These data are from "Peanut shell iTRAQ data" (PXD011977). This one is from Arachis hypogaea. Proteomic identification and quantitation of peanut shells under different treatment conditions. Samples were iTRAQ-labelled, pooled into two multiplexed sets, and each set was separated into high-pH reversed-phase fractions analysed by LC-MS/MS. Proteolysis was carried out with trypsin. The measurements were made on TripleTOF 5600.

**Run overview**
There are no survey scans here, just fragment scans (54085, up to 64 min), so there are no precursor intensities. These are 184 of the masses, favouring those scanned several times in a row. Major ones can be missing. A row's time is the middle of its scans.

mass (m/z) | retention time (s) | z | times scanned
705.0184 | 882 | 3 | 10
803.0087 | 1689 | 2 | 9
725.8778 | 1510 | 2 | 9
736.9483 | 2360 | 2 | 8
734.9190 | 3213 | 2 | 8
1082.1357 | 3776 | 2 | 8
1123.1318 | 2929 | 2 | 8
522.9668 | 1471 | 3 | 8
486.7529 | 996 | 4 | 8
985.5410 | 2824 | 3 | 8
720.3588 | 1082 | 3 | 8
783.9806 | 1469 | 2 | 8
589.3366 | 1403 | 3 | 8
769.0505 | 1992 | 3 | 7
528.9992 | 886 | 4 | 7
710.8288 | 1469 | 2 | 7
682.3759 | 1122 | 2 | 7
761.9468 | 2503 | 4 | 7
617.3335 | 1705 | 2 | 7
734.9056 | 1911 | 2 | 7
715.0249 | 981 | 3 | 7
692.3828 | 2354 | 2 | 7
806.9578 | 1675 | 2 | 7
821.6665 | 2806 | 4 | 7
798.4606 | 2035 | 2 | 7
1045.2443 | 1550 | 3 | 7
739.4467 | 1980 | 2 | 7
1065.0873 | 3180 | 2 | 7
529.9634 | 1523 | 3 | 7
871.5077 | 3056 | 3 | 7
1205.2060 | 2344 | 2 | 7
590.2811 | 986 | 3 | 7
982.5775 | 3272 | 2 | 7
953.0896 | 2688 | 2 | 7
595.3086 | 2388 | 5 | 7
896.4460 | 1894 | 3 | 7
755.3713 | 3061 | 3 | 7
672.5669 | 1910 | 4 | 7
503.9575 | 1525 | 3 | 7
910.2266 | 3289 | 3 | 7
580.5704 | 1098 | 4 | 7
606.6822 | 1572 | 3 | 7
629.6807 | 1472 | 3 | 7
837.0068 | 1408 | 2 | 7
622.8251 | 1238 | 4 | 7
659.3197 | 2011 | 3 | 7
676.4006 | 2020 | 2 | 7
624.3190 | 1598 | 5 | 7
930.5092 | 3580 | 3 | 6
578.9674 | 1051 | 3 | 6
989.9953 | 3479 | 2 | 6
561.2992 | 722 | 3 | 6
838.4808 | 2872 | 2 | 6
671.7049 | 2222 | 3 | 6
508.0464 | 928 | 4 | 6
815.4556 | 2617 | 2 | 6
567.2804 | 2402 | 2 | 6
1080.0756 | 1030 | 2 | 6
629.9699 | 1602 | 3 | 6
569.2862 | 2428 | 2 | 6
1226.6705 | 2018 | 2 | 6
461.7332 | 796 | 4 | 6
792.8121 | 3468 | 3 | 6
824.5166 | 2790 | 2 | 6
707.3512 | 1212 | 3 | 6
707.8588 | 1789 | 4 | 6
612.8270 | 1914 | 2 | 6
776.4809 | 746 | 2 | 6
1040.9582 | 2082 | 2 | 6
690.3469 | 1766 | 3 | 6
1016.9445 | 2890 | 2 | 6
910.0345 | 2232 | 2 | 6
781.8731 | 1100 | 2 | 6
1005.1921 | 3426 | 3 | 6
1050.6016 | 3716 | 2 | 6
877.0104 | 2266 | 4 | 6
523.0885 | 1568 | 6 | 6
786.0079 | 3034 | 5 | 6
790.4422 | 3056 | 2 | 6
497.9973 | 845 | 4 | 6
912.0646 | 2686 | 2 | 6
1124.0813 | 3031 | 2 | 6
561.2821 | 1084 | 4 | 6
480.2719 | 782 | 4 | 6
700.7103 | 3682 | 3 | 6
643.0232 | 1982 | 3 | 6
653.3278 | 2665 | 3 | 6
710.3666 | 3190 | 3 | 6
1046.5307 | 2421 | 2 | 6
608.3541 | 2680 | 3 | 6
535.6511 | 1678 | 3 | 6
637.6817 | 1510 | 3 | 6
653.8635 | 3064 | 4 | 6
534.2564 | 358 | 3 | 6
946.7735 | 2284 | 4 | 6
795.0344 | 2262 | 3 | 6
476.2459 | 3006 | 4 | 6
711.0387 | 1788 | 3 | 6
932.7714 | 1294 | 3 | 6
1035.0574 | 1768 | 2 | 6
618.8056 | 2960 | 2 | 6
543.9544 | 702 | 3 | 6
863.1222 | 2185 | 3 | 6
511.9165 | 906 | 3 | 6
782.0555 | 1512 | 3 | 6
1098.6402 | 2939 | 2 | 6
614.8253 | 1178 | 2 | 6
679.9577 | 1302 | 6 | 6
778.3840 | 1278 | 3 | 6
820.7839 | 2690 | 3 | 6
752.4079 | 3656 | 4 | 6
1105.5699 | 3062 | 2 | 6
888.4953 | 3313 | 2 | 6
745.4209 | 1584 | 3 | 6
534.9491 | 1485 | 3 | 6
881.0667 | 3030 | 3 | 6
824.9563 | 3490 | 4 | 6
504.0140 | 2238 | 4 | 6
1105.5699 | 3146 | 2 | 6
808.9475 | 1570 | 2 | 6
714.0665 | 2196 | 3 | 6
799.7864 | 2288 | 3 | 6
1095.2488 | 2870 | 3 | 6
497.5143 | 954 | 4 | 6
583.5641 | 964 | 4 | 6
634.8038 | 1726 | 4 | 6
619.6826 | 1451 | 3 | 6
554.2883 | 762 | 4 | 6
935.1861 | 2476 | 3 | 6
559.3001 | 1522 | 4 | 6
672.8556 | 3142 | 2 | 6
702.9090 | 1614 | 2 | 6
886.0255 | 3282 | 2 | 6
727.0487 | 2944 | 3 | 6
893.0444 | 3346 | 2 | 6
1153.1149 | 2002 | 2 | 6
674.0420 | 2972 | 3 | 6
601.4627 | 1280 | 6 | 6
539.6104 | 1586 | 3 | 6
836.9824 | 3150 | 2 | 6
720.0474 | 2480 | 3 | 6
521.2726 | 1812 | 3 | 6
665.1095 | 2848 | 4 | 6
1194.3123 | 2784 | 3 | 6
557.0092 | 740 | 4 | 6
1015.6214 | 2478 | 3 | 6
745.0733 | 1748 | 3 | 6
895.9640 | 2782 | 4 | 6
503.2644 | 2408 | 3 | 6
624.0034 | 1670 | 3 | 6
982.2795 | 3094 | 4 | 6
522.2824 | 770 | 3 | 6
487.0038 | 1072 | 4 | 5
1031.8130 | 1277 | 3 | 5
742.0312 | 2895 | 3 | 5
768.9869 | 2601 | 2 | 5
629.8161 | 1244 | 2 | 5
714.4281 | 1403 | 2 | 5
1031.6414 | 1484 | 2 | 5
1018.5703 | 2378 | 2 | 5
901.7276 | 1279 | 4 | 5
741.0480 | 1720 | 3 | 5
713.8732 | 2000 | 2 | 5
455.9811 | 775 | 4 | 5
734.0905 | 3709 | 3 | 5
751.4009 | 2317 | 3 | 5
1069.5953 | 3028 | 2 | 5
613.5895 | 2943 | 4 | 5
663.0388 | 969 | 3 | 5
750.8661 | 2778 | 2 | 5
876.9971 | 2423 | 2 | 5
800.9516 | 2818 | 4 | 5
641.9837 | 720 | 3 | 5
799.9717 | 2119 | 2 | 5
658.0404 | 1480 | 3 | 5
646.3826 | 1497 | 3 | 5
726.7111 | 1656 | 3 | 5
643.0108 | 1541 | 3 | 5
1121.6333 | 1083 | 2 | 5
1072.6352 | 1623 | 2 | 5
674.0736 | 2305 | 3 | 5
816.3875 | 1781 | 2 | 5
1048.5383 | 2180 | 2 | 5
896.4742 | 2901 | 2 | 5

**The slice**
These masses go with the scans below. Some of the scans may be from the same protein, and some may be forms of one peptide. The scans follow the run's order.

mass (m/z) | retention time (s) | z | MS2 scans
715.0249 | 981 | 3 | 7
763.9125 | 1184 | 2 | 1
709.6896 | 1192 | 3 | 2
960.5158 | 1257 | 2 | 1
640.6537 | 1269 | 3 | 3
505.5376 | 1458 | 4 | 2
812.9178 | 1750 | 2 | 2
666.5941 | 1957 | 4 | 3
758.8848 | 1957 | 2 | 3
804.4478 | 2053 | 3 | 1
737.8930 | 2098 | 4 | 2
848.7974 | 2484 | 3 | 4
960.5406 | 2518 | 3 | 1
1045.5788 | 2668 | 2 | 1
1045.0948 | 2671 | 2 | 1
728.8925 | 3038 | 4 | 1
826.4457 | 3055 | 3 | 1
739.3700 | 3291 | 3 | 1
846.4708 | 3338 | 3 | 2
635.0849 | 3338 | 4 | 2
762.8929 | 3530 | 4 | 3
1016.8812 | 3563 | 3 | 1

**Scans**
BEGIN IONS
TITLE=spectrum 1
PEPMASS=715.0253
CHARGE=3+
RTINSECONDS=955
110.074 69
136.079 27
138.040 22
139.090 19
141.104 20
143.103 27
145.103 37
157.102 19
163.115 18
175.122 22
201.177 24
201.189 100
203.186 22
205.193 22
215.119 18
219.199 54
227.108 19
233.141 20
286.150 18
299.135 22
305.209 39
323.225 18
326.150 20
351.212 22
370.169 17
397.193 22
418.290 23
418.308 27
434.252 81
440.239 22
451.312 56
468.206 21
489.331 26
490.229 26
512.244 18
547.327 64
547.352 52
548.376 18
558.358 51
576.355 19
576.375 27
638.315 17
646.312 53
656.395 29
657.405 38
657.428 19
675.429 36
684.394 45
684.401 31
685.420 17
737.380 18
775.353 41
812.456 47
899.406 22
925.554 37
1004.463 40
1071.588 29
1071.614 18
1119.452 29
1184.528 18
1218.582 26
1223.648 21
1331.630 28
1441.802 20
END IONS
Identified fragments: 175.122 (y1), 490.229 (y4), 646.312 (y6), 775.353 (y7), 1004.463 (y9), 1218.582 (y11), 1331.630 (y12), 434.252 (b1), 684.401 (b3), 812.456 (b4), 925.554 (b5), 286.150 (y5-18(2+)), 1223.648 (b8-17), 656.395 (a3), 110.074 (imm(H))
Peptide call: (itraq8)-ELHQLVDTQEGVEEGR (99%)

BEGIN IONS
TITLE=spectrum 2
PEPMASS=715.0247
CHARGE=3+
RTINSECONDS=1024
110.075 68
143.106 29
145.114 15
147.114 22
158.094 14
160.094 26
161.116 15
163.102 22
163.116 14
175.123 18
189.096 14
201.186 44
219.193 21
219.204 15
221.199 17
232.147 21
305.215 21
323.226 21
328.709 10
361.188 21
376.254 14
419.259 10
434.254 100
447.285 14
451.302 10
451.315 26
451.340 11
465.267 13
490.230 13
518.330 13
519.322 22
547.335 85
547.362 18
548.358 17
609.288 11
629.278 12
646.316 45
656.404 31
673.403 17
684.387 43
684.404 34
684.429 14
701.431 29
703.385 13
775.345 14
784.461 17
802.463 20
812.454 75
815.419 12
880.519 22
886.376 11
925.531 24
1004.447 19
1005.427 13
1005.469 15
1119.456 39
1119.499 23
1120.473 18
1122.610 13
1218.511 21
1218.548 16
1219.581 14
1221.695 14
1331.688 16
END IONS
The same precursor as scan 1. The peaks in common include that scan's b1, b3, b4, y4, y6, y7 and y9.
Identified fragments: 361.188 (y3), 490.230 (y4), 646.316 (y6), 775.345 (y7), 1004.447 (y9), 1119.499 (y10), 1218.548 (y11), 434.254 (b1), 547.335 (b2), 684.404 (b3), 812.454 (b4), 925.531 (b5), 158.094 (y1-17), 629.278 (y6-17), 886.376 (y8-17), 1122.610 (b7-17), 656.404 (a3), 784.461 (a4)
Peptide call: (itraq8)-ELHQLVDTQEGVEEGR (99%)

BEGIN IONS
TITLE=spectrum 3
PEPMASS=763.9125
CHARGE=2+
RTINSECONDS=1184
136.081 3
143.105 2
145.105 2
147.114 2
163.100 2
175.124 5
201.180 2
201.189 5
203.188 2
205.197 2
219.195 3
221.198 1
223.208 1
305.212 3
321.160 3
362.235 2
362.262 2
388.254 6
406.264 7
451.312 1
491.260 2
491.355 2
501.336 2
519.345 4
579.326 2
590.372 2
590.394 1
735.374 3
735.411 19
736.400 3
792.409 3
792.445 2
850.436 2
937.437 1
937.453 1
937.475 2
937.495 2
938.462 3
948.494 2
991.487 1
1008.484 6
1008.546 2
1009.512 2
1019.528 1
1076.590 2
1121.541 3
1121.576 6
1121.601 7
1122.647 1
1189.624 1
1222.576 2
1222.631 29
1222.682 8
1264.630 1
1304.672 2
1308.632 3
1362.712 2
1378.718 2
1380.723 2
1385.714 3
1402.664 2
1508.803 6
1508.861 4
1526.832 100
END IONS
Identified fragments: 579.326 (y5), 735.411 (y7), 850.436 (y8), 937.475 (y9), 1121.601 (y11), 406.264 (b1), 519.345 (b2), 590.372 (b3), 792.445 (b5), 1076.590 (b9), 321.160 (y2-17), 491.260 (y4-17), 991.487 (y10-17), 501.336 (b2-18), 491.355 (a2), 305.212 (cleaved tag)
Peptide call: (itraq8)-TLASDGVAGLYR (99%)

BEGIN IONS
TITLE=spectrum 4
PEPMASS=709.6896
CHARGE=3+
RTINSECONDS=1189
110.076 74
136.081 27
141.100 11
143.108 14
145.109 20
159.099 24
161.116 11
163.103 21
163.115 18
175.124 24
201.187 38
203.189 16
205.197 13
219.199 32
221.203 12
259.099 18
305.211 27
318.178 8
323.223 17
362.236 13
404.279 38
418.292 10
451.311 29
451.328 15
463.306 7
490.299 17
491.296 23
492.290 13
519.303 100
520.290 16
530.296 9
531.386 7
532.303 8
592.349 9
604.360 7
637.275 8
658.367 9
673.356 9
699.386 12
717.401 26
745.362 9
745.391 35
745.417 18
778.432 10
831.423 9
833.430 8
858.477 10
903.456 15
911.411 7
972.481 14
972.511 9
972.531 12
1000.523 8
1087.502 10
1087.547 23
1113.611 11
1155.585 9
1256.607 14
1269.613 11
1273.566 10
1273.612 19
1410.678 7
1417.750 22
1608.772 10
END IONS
Identified fragments: 530.296 (y5), 658.367 (y6), 745.391 (y7), 858.477 (y8), 972.531 (y9), 1087.547 (y10), 1273.612 (y11), 1410.678 (y12), 1608.772 (y14), 404.279 (b1), 519.303 (b2), 717.401 (b4), 1155.585 (b7), 1269.613 (b8), 1256.607 (y11-17), 699.386 (b4-18), 305.211 (cleaved tag)
Peptide call: (itraq8)-VDPTHWDNISQGGLQR (99%)

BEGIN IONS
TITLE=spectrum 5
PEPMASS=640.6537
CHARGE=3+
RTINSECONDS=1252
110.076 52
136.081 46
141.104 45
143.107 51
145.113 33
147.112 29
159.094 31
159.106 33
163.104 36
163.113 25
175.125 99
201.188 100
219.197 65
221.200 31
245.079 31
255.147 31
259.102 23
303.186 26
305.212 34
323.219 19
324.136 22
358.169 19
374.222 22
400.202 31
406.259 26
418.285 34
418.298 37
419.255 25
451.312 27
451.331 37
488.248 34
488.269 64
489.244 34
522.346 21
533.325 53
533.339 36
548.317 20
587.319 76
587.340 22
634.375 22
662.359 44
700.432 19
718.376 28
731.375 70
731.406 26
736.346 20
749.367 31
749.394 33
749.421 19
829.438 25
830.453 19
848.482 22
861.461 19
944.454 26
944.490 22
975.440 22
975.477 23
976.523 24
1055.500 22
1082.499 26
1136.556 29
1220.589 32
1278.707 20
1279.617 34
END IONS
Identified fragments: 488.248 (y4), 587.319 (y5), 829.438 (y7), 944.490 (y8), 418.298 (b1), 533.325 (b2), 662.359 (b3), 749.394 (b4), 848.482 (b5), 976.523 (b6), 1220.589 (b8), 1055.500 (y9-17), 731.375 (b4-18), 830.453 (b5-18), 634.375 (a3), 305.212 (cleaved tag)
Peptide call: (itraq8)-LDESVQDEIVANQR (99%)

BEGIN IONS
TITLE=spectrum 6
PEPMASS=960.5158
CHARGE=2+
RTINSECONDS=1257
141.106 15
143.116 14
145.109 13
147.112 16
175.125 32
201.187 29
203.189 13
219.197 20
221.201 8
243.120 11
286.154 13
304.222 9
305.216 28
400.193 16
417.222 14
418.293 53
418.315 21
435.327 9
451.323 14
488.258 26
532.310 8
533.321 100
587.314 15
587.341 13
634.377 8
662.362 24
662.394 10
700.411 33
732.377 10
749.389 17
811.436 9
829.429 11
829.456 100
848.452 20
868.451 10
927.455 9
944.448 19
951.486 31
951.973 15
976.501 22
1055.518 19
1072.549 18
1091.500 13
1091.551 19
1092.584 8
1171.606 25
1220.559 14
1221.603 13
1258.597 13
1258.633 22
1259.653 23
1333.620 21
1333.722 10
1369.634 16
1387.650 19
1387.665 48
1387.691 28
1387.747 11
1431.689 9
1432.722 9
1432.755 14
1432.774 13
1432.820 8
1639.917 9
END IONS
Same neutral mass as scan 5, in a different charge state and at about the same time. The peaks in common include scan 5's b1, b2, b3, b4, y4 and y7.
Identified fragments: 417.222 (y3), 488.258 (y4), 700.411 (y6), 829.456 (y7), 1072.549 (y9), 1171.606 (y10), 1258.633 (y11), 1387.691 (y12), 418.293 (b1), 533.321 (b2), 662.362 (b3), 749.389 (b4), 848.452 (b5), 1091.551 (b7), 1432.755 (b10), 286.154 (y2-17), 400.193 (y3-17), 811.436 (y7-18), 927.455 (y8-17), 1055.518 (y9-17), 634.377 (a3), 951.486 (precursor-18(2+)), 951.973 (precursor-17(2+))
Peptide call: (itraq8)-LDESVQDEIVANQR (99%)

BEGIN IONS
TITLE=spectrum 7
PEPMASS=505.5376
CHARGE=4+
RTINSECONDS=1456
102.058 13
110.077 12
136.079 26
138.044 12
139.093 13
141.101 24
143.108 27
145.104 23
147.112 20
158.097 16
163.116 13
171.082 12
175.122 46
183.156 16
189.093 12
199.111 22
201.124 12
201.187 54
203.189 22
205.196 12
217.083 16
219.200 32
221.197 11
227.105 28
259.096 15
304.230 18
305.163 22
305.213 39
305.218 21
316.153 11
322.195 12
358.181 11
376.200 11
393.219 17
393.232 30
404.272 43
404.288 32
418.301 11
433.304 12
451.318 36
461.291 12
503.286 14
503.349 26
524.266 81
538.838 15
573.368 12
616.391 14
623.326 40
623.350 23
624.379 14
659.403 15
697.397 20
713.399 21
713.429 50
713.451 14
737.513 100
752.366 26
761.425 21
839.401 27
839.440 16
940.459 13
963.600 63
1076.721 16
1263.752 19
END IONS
Identified fragments: 393.219 (y3), 524.266 (y4), 623.326 (y5), 752.366 (y6), 839.401 (y7), 940.459 (y8), 737.513 (b1), 963.600 (b3), 538.838 (b4(2+)), 697.397 (b7(2+)), 305.163 (y2-17), 376.200 (y3-17), 624.379 (b6-17(2+))
Peptide call: (itraq8)-K(itraq8)PELTSEVMAFR at M+3 (99%)

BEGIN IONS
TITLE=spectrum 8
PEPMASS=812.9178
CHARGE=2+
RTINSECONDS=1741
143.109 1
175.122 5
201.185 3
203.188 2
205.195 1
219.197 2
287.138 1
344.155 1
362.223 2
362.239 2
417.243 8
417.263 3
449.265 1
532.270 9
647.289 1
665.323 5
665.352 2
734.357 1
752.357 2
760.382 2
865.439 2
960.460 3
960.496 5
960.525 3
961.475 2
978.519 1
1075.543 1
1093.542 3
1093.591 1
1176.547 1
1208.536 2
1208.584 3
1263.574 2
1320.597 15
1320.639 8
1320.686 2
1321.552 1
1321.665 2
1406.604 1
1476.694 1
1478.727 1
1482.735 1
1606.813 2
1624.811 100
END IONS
Identified fragments: 175.122 (y1), 417.243 (y3), 532.270 (y4), 647.289 (y5), 760.382 (y6), 960.496 (y8), 1075.543 (y9), 362.239 (b1), 449.265 (b2), 665.352 (b4), 1208.584 (b9), 1321.665 (b10), 287.138 (y2-17), 734.357 (b5-18), 960.525 (b7-18)
Peptide call: (itraq8)-GSTDSILDDLER (99%)

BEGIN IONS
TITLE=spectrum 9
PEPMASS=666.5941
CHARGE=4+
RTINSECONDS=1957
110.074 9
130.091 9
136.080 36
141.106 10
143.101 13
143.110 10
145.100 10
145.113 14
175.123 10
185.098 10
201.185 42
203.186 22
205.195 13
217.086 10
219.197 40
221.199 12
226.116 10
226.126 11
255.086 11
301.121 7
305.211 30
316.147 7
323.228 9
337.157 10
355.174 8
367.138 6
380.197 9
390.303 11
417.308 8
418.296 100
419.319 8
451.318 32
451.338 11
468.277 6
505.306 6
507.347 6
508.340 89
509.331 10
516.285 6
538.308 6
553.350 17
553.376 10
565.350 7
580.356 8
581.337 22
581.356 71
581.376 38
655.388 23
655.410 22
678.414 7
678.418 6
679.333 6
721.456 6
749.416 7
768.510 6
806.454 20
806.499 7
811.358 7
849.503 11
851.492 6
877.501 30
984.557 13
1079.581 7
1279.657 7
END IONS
Identified fragments: 451.318 (y1), 508.340 (y2), 655.410 (y3), 984.557 (y6), 418.296 (b1), 581.356 (b2), 678.414 (b3), 877.501 (b6), 390.303 (a1), 553.376 (a2), 226.116 (int PAG), 316.147 (int VTD), 305.211 (cleaved tag)
Peptide call: (itraq8)-LYPAGATTNSQDGVTDLFGK(itraq8) (90%)

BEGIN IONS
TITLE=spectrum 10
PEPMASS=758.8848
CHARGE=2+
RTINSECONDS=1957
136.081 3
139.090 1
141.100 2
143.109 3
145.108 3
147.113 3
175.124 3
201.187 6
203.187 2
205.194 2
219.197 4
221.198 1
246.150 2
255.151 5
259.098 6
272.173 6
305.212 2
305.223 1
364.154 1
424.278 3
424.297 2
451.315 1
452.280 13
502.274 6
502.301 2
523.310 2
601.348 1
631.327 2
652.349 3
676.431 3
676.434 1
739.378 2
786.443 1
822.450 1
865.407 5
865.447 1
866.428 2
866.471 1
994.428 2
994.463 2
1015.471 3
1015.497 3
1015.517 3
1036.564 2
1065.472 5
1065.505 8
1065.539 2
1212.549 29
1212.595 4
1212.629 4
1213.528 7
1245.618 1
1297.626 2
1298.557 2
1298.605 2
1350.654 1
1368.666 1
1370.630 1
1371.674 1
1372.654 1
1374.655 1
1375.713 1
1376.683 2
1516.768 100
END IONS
Identified fragments: 272.173 (y2), 502.274 (y4), 631.327 (y5), 865.407 (y7), 994.463 (y8), 1065.505 (y9), 452.280 (b1), 523.310 (b2), 652.349 (b3), 1015.497 (b6), 1245.618 (b8), 424.278 (a1), 1516.768 (precursor), 305.212 (cleaved tag)
Peptide call: (itraq8)-FAESFEMVPR (99%)

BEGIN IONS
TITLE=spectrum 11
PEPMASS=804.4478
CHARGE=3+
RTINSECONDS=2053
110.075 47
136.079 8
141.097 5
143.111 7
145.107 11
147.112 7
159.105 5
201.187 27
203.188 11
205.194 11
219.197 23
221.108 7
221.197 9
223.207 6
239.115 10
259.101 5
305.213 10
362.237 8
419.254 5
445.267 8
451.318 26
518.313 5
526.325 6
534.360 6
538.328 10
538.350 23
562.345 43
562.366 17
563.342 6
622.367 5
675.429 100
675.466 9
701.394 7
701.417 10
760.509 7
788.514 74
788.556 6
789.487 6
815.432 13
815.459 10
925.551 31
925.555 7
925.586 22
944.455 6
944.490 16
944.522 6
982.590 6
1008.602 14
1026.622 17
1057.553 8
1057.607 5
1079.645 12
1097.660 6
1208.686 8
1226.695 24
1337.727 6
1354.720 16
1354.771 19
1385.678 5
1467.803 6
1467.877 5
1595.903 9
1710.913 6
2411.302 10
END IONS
Identified fragments: 451.318 (y1), 538.350 (y2), 701.417 (y3), 815.459 (y4), 944.490 (y5), 362.237 (b1), 562.345 (b3), 675.429 (b4), 788.514 (b5), 925.586 (b6), 1026.622 (b7), 1097.660 (b8), 1226.695 (b9), 1354.771 (b10), 1710.913 (b13), 445.267 (b2-18), 1008.602 (b7-18), 1079.645 (b8-18), 1208.686 (b9-18), 1337.727 (b10-17), 534.360 (a3), 239.115 (int HT), 305.213 (cleaved tag)
Peptide call: (itraq8)-GTVLIHTAEQLENYSK(itraq8) (99%)

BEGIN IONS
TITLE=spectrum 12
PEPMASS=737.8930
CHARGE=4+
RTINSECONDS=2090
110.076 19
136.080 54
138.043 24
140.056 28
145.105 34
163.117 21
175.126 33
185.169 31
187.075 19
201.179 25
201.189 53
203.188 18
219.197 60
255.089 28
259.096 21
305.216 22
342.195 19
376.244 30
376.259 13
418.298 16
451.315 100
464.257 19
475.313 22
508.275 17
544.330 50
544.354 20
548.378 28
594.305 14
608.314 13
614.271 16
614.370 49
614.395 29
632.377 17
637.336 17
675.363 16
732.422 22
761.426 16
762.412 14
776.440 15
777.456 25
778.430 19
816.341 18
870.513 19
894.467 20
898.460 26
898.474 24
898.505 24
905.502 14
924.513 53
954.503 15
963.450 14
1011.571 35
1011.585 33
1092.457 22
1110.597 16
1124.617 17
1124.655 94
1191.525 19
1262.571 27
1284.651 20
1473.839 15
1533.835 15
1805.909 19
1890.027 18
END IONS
Identified fragments: 451.315 (y1), 614.370 (y2), 777.456 (y3), 924.513 (y4), 1124.617 (y6), 632.377 (b3), 761.426 (b4), 898.505 (b5), 1011.571 (b6), 1124.655 (b7), 776.440 (b12(2+)), 1533.835 (b12-18), 954.503 (b16-18(2+))
Peptide call: (itraq8)-VIDEHLIPSATAGESTVFYYK(itraq8) (99%)

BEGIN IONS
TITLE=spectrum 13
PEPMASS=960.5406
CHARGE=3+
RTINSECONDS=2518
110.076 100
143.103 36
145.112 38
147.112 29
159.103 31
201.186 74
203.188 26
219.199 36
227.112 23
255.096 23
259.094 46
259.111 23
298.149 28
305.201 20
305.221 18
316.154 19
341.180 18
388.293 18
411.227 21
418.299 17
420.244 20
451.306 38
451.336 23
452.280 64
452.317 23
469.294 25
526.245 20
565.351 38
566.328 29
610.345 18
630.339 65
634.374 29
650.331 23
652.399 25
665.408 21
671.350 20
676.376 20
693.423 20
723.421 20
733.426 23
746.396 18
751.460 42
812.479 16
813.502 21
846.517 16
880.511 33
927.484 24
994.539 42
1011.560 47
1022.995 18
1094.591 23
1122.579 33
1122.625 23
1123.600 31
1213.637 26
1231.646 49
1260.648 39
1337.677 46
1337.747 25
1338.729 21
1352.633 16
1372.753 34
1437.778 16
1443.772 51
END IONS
Identified fragments: 665.408 (y3), 812.479 (y4), 1337.747 (y9), 452.280 (b1), 652.399 (b3), 751.460 (b4), 880.511 (b5), 994.539 (b6), 1122.625 (b7), 630.339 (b8(2+)), 1372.753 (b9), 1443.772 (b10), 1094.591 (y7-17), 634.374 (b3-18), 411.227 (int PEAI)
Peptide call: (itraq8)-FISVENQHLAVPEAIDFVDK(itraq8) (99%)

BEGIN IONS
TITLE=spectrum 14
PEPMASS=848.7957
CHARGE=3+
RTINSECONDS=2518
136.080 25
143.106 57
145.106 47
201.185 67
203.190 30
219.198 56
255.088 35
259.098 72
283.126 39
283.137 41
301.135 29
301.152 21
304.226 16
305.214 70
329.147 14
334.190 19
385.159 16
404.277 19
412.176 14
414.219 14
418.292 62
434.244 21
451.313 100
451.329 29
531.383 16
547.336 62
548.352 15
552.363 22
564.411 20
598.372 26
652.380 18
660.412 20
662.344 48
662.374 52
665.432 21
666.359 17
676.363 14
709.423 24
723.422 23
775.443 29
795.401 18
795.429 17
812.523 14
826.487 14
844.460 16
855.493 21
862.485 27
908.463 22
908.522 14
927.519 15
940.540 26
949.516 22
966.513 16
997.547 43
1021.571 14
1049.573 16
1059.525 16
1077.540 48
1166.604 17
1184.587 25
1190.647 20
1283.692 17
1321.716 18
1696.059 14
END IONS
Identified fragments: 451.313 (y1), 598.372 (y2), 855.493 (y4), 997.547 (y6), 418.292 (b1), 547.336 (b2), 662.374 (b3), 775.443 (b4), 862.485 (b5), 949.516 (b6), 1190.647 (b8), 709.423 (y3-17), 908.522 (y5-18), 844.460 (b5-18)
Peptide call: (itraq8)-IEDLSSQLQTQAAEQFK(itraq8) (99%)

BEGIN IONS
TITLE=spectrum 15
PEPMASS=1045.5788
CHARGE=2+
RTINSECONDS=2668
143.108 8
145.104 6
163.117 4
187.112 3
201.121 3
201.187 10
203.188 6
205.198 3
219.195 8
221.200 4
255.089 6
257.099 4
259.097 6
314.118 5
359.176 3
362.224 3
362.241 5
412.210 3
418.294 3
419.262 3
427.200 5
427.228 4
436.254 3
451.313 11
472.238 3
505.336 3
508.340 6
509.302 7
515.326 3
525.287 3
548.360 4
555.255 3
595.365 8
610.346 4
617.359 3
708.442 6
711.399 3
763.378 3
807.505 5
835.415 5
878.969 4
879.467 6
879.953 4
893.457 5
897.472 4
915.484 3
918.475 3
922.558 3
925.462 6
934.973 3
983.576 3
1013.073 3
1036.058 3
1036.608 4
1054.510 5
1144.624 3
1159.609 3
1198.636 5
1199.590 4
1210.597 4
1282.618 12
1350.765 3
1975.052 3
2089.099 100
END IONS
Identified fragments: 451.313 (y1), 508.340 (y2), 595.365 (y3), 708.442 (y4), 807.505 (y5), 922.558 (y6), 1350.765 (y9), 362.241 (b1), 509.302 (b2), 610.346 (b3), 925.462 (b5), 1054.510 (b6), 1282.618 (b8), 897.472 (a5), 1036.058 (precursor-18(2+))
Peptide call: (itraq8)-GFTEWELDVLSGK(itraq8) at M+1 (99%)

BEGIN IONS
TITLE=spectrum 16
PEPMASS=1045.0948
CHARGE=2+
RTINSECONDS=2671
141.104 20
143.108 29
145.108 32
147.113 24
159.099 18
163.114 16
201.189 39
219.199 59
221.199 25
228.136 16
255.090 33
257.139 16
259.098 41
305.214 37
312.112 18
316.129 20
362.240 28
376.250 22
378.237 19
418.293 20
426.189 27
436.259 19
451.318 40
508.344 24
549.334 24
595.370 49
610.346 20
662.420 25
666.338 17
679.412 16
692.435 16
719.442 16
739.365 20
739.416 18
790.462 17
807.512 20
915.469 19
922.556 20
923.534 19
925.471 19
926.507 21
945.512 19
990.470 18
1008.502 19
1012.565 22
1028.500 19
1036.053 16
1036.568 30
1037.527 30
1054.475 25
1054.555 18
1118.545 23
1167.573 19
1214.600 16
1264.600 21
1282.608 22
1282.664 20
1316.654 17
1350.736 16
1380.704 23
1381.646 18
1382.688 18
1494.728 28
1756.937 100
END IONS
Identified fragments: 451.318 (y1), 508.344 (y2), 595.370 (y3), 807.512 (y5), 922.556 (y6), 1350.736 (y9), 362.240 (b1), 610.346 (b3), 925.471 (b5), 1282.608 (b8), 1264.600 (b8-18), 1036.053 (precursor-18(2+)), 1036.568 (precursor-17(2+)), 305.214 (cleaved tag)
Peptide call: (itraq8)-GFTEWELDVLSGK(itraq8) (99%)

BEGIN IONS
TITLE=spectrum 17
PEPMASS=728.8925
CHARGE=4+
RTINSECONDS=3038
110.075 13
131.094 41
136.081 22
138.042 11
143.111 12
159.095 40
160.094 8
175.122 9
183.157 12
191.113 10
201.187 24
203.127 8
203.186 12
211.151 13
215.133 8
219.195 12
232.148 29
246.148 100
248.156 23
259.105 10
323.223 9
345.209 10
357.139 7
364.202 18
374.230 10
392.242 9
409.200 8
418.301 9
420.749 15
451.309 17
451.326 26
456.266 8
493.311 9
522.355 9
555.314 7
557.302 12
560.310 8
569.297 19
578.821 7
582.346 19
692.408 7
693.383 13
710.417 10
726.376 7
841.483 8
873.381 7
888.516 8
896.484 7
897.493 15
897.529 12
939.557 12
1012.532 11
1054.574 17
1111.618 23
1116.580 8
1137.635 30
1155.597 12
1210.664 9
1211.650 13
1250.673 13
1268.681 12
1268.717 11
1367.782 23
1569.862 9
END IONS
Identified fragments: 451.326 (y1), 710.417 (y3), 896.484 (y4), 1116.580 (y6), 1210.664 (y18(2+)), 392.242 (b1), 364.202 (b4(2+)), 420.749 (b5(2+)), 939.557 (b6), 1054.574 (b7), 1268.717 (b9), 1367.782 (b10), 1569.862 (b12), 692.408 (y3-18), 693.383 (y3-17), 1137.635 (b8-18)
Peptide call: (itraq8)-STPHLVDTLVMANLGYWQMK(itraq8) (99%)

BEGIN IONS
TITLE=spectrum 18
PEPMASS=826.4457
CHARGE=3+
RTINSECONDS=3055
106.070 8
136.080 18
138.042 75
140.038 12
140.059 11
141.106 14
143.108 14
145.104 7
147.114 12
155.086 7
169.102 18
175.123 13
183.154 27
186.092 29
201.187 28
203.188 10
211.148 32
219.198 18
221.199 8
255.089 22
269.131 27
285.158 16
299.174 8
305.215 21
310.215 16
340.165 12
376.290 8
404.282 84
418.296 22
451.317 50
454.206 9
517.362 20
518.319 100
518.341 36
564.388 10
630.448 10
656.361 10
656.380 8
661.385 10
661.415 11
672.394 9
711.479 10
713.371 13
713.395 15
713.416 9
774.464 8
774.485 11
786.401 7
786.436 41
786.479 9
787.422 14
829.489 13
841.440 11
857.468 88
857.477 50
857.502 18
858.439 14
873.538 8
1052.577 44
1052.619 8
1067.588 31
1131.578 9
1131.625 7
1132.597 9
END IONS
Identified fragments: no ion series assigned
Peptide call: unassigned

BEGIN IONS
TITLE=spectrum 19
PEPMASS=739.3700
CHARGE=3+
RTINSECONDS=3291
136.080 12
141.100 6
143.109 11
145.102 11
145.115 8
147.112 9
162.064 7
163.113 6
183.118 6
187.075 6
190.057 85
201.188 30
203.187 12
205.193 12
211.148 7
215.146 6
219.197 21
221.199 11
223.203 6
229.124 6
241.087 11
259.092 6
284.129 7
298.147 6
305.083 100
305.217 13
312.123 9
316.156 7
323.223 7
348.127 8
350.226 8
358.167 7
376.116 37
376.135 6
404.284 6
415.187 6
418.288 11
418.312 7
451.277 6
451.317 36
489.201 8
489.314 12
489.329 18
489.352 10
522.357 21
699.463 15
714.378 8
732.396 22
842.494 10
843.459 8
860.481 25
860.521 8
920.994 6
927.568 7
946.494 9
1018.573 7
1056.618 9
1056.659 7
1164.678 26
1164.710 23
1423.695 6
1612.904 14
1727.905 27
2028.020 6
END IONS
Identified fragments: 451.317 (y1), 522.357 (y2), 1164.710 (y7), 1612.904 (y11), 1727.905 (y12), 920.994 (y13(2+)), 305.083 (b2), 376.116 (b3), 489.201 (b4), 348.127 (a3)
Peptide call: (ac)-M(ox)DAIDSVFDPLREFAK(itraq8) (90%)

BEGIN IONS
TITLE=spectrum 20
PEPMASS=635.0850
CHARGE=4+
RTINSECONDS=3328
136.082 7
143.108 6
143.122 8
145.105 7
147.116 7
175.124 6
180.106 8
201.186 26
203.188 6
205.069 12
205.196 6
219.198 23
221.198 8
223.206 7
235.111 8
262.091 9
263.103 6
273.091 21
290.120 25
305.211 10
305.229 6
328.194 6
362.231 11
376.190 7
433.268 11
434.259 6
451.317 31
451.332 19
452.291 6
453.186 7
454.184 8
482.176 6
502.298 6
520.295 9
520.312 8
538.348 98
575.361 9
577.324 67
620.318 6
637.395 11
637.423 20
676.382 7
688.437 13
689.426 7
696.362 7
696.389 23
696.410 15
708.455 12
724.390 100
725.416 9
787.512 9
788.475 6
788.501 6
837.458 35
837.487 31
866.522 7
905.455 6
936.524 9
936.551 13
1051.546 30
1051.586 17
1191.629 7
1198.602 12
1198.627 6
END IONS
Identified fragments: 451.317 (y1), 538.348 (y2), 637.423 (y3), 708.455 (y4), 866.522 (y6), 362.231 (b1), 433.268 (b2), 520.295 (b3), 577.324 (b4), 724.390 (b5), 837.487 (b6), 936.551 (b7), 1051.586 (b8), 1198.627 (b9), 502.298 (b3-18), 263.103 (int DF), 305.211 (cleaved tag)
Peptide call: (itraq8)-GASGFLVDFLM(ox)GGVSAAVSK(itraq8) (99%)

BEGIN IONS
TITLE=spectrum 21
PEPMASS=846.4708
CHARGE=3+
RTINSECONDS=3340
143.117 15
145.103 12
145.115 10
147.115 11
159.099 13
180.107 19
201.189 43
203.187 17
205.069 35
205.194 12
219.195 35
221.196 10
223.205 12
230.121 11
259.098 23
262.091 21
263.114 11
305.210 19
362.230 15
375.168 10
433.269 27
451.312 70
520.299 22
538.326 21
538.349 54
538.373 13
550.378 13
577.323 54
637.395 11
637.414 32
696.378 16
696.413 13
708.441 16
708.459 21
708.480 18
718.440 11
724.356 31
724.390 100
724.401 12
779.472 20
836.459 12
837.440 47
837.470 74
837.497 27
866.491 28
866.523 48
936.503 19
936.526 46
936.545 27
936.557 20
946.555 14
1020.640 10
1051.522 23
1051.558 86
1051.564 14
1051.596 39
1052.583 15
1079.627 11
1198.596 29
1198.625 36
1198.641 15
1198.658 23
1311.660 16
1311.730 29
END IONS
The same neutral mass as scan 20, in a different charge state and at about the same time. Recurring here: scan 20's b7, b8, b9, y1, y2, y3, y4 and y6.
Identified fragments: 451.312 (y1), 538.349 (y2), 637.414 (y3), 708.459 (y4), 866.523 (y6), 1079.627 (y9), 362.230 (b1), 433.269 (b2), 520.299 (b3), 577.323 (b4), 724.390 (b5), 837.470 (b6), 936.545 (b7), 1051.564 (b8), 1198.641 (b9), 1311.730 (b10), 375.168 (int LM(ox)GG), 305.210 (cleaved tag)
Peptide call: (itraq8)-GASGFLVDFLM(ox)GGVSAAVSK(itraq8) (99%)

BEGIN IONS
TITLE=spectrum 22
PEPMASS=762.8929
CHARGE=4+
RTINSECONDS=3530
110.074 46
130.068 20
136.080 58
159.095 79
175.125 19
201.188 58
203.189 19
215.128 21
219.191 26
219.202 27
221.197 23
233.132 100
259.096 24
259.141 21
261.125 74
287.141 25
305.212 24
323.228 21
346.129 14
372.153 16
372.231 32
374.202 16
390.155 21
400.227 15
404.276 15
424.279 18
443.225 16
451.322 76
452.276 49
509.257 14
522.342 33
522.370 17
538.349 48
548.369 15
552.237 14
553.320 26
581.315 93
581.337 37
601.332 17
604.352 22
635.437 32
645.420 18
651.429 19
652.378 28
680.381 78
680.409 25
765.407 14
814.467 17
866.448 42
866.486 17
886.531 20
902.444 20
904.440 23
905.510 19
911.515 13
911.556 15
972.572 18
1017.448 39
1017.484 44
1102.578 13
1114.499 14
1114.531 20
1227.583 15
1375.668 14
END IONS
Identified fragments: 451.322 (y1), 635.437 (y3), 972.572 (y6), 866.448 (y19(3+)), 452.276 (b1), 581.315 (b2), 680.381 (b3), 866.486 (b4), 424.279 (a1), 553.320 (a2), 374.202 (int PYL), 305.212 (cleaved tag)
Peptide call: (itraq8)-FEVWPYLETYTEDVAHELAK(itraq8) (90%)

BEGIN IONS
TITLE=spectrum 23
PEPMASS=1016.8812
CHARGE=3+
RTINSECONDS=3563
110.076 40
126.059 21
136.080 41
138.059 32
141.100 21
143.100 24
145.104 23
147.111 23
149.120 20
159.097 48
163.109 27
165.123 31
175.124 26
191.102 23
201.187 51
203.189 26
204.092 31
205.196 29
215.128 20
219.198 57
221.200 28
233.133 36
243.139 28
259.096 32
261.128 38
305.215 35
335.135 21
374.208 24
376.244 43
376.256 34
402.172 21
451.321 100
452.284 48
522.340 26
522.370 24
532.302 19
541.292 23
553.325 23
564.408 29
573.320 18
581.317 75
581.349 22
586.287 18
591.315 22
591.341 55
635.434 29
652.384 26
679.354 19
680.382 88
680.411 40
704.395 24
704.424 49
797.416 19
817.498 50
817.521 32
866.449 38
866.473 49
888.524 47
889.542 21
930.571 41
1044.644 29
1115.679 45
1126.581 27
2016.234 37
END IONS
Same neutral mass as scan 22, at another charge. Shared peaks include that scan's b1, b2, b3, b4, y1 and y3.
Identified fragments: 451.321 (y1), 635.434 (y3), 452.284 (b1), 581.317 (b2), 680.382 (b3), 866.473 (b4), 1126.581 (b6), 553.325 (a2), 652.384 (a3), 374.208 (int PYL)
Peptide call: (itraq8)-FEVWPYLETYTEDVAHELAK(itraq8) (90%)

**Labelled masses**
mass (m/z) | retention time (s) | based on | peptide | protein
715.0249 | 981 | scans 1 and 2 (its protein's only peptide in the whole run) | (itraq8)-ELHQLVDTQEGVEEGR | Uncharacterized protein (A0A445C4Y2) (rests on one peptide)
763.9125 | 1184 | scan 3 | (itraq8)-TLASDGVAGLYR | ADP,ATP carrier protein (A0A445BYZ0)
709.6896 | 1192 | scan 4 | (itraq8)-VDPTHWDNISQGGLQR | Sucrose synthase (A0A444ZAX5)
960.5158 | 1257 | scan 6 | (itraq8)-LDESVQDEIVANQR | a variant or close relative of UDP-glucose:glycoprotein glucosyltransferase (A0A445BA60)
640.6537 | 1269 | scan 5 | (itraq8)-LDESVQDEIVANQR | a variant or close relative of UDP-glucose:glycoprotein glucosyltransferase (A0A445BA60)
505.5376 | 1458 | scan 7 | (itraq8)-K(itraq8)PELTSEVMAFR at M+3 | UDP-glucose:glycoprotein glucosyltransferase (A0A445BA60)
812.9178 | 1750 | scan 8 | (itraq8)-GSTDSILDDLER | CCT-theta (A0A445B155)
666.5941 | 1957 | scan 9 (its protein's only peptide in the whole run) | (itraq8)-LYPAGATTNSQDGVTDLFGK(itraq8) | Dihydroorotase, mitochondrial (A0A445BZA4) (rests on one peptide)
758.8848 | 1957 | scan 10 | (itraq8)-FAESFEMVPR | CCT-theta (A0A445B155)
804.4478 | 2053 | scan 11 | (itraq8)-GTVLIHTAEQLENYSK(itraq8) | CCT-theta (A0A445B155)
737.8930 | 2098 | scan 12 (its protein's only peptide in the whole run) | (itraq8)-VIDEHLIPSATAGESTVFYYK(itraq8) | a variant or close relative of 14-3-3 domain-containing protein (A0A445C9D4) (rests on one peptide)
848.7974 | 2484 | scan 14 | (itraq8)-IEDLSSQLQTQAAEQFK(itraq8) | NAC-A/B domain-containing protein (A0A444YQD3)
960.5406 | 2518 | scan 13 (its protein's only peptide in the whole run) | (itraq8)-FISVENQHLAVPEAIDFVDK(itraq8) | Casein kinase II subunit alpha (A0A445AQZ3) (rests on one peptide)
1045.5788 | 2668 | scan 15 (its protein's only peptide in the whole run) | (itraq8)-GFTEWELDVLSGK(itraq8) at M+1 | GPI transamidase component PIG-S (A0A444ZMW5) (rests on one peptide)
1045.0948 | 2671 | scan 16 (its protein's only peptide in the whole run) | (itraq8)-GFTEWELDVLSGK(itraq8) | GPI transamidase component PIG-S (A0A444ZMW5) (rests on one peptide)
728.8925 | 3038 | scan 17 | (itraq8)-STPHLVDTLVMANLGYWQMK(itraq8) | UDP-glucose:glycoprotein glucosyltransferase (A0A445BA60)
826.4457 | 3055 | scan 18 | unknown | -
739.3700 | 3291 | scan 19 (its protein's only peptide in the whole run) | (ac)-M(ox)DAIDSVFDPLREFAK(itraq8) | Protein transport protein subunit gamma (A0A445EA20) (rests on one peptide)
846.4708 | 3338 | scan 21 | (itraq8)-GASGFLVDFLM(ox)GGVSAAVSK(itraq8) | a variant or close relative of ADP,ATP carrier protein (A0A445BYZ0)
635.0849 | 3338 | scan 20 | (itraq8)-GASGFLVDFLM(ox)GGVSAAVSK(itraq8) | a variant or close relative of ADP,ATP carrier protein (A0A445BYZ0)
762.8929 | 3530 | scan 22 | (itraq8)-FEVWPYLETYTEDVAHELAK(itraq8) | Sucrose synthase (A0A444ZAX5)
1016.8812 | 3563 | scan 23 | (itraq8)-FEVWPYLETYTEDVAHELAK(itraq8) | Sucrose synthase (A0A444ZAX5)

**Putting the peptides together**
- Scans 3, 20 and 21: 2 peptides of ADP,ATP carrier protein (Ahy_A08g040348, A0A445BYZ0) or of its close relatives.
- Scans 4, 22 and 23: 2 peptides of Sucrose synthase (Ahy_B04g068888, A0A444ZAX5). These scans cover residues 381-400 and 731-746 of its 806 residues.
- Scans 5, 6, 7 and 17: 3 peptides of UDP-glucose:glycoprotein glucosyltransferase (Ahy_A10g050686, A0A445BA60) or of its close relatives.
- Scans 8, 10 and 11: 3 peptides of CCT-theta (Ahy_A10g046958, A0A445B155). These scans cover residues 259-274, 383-394 and 445-454 of its 547 residues.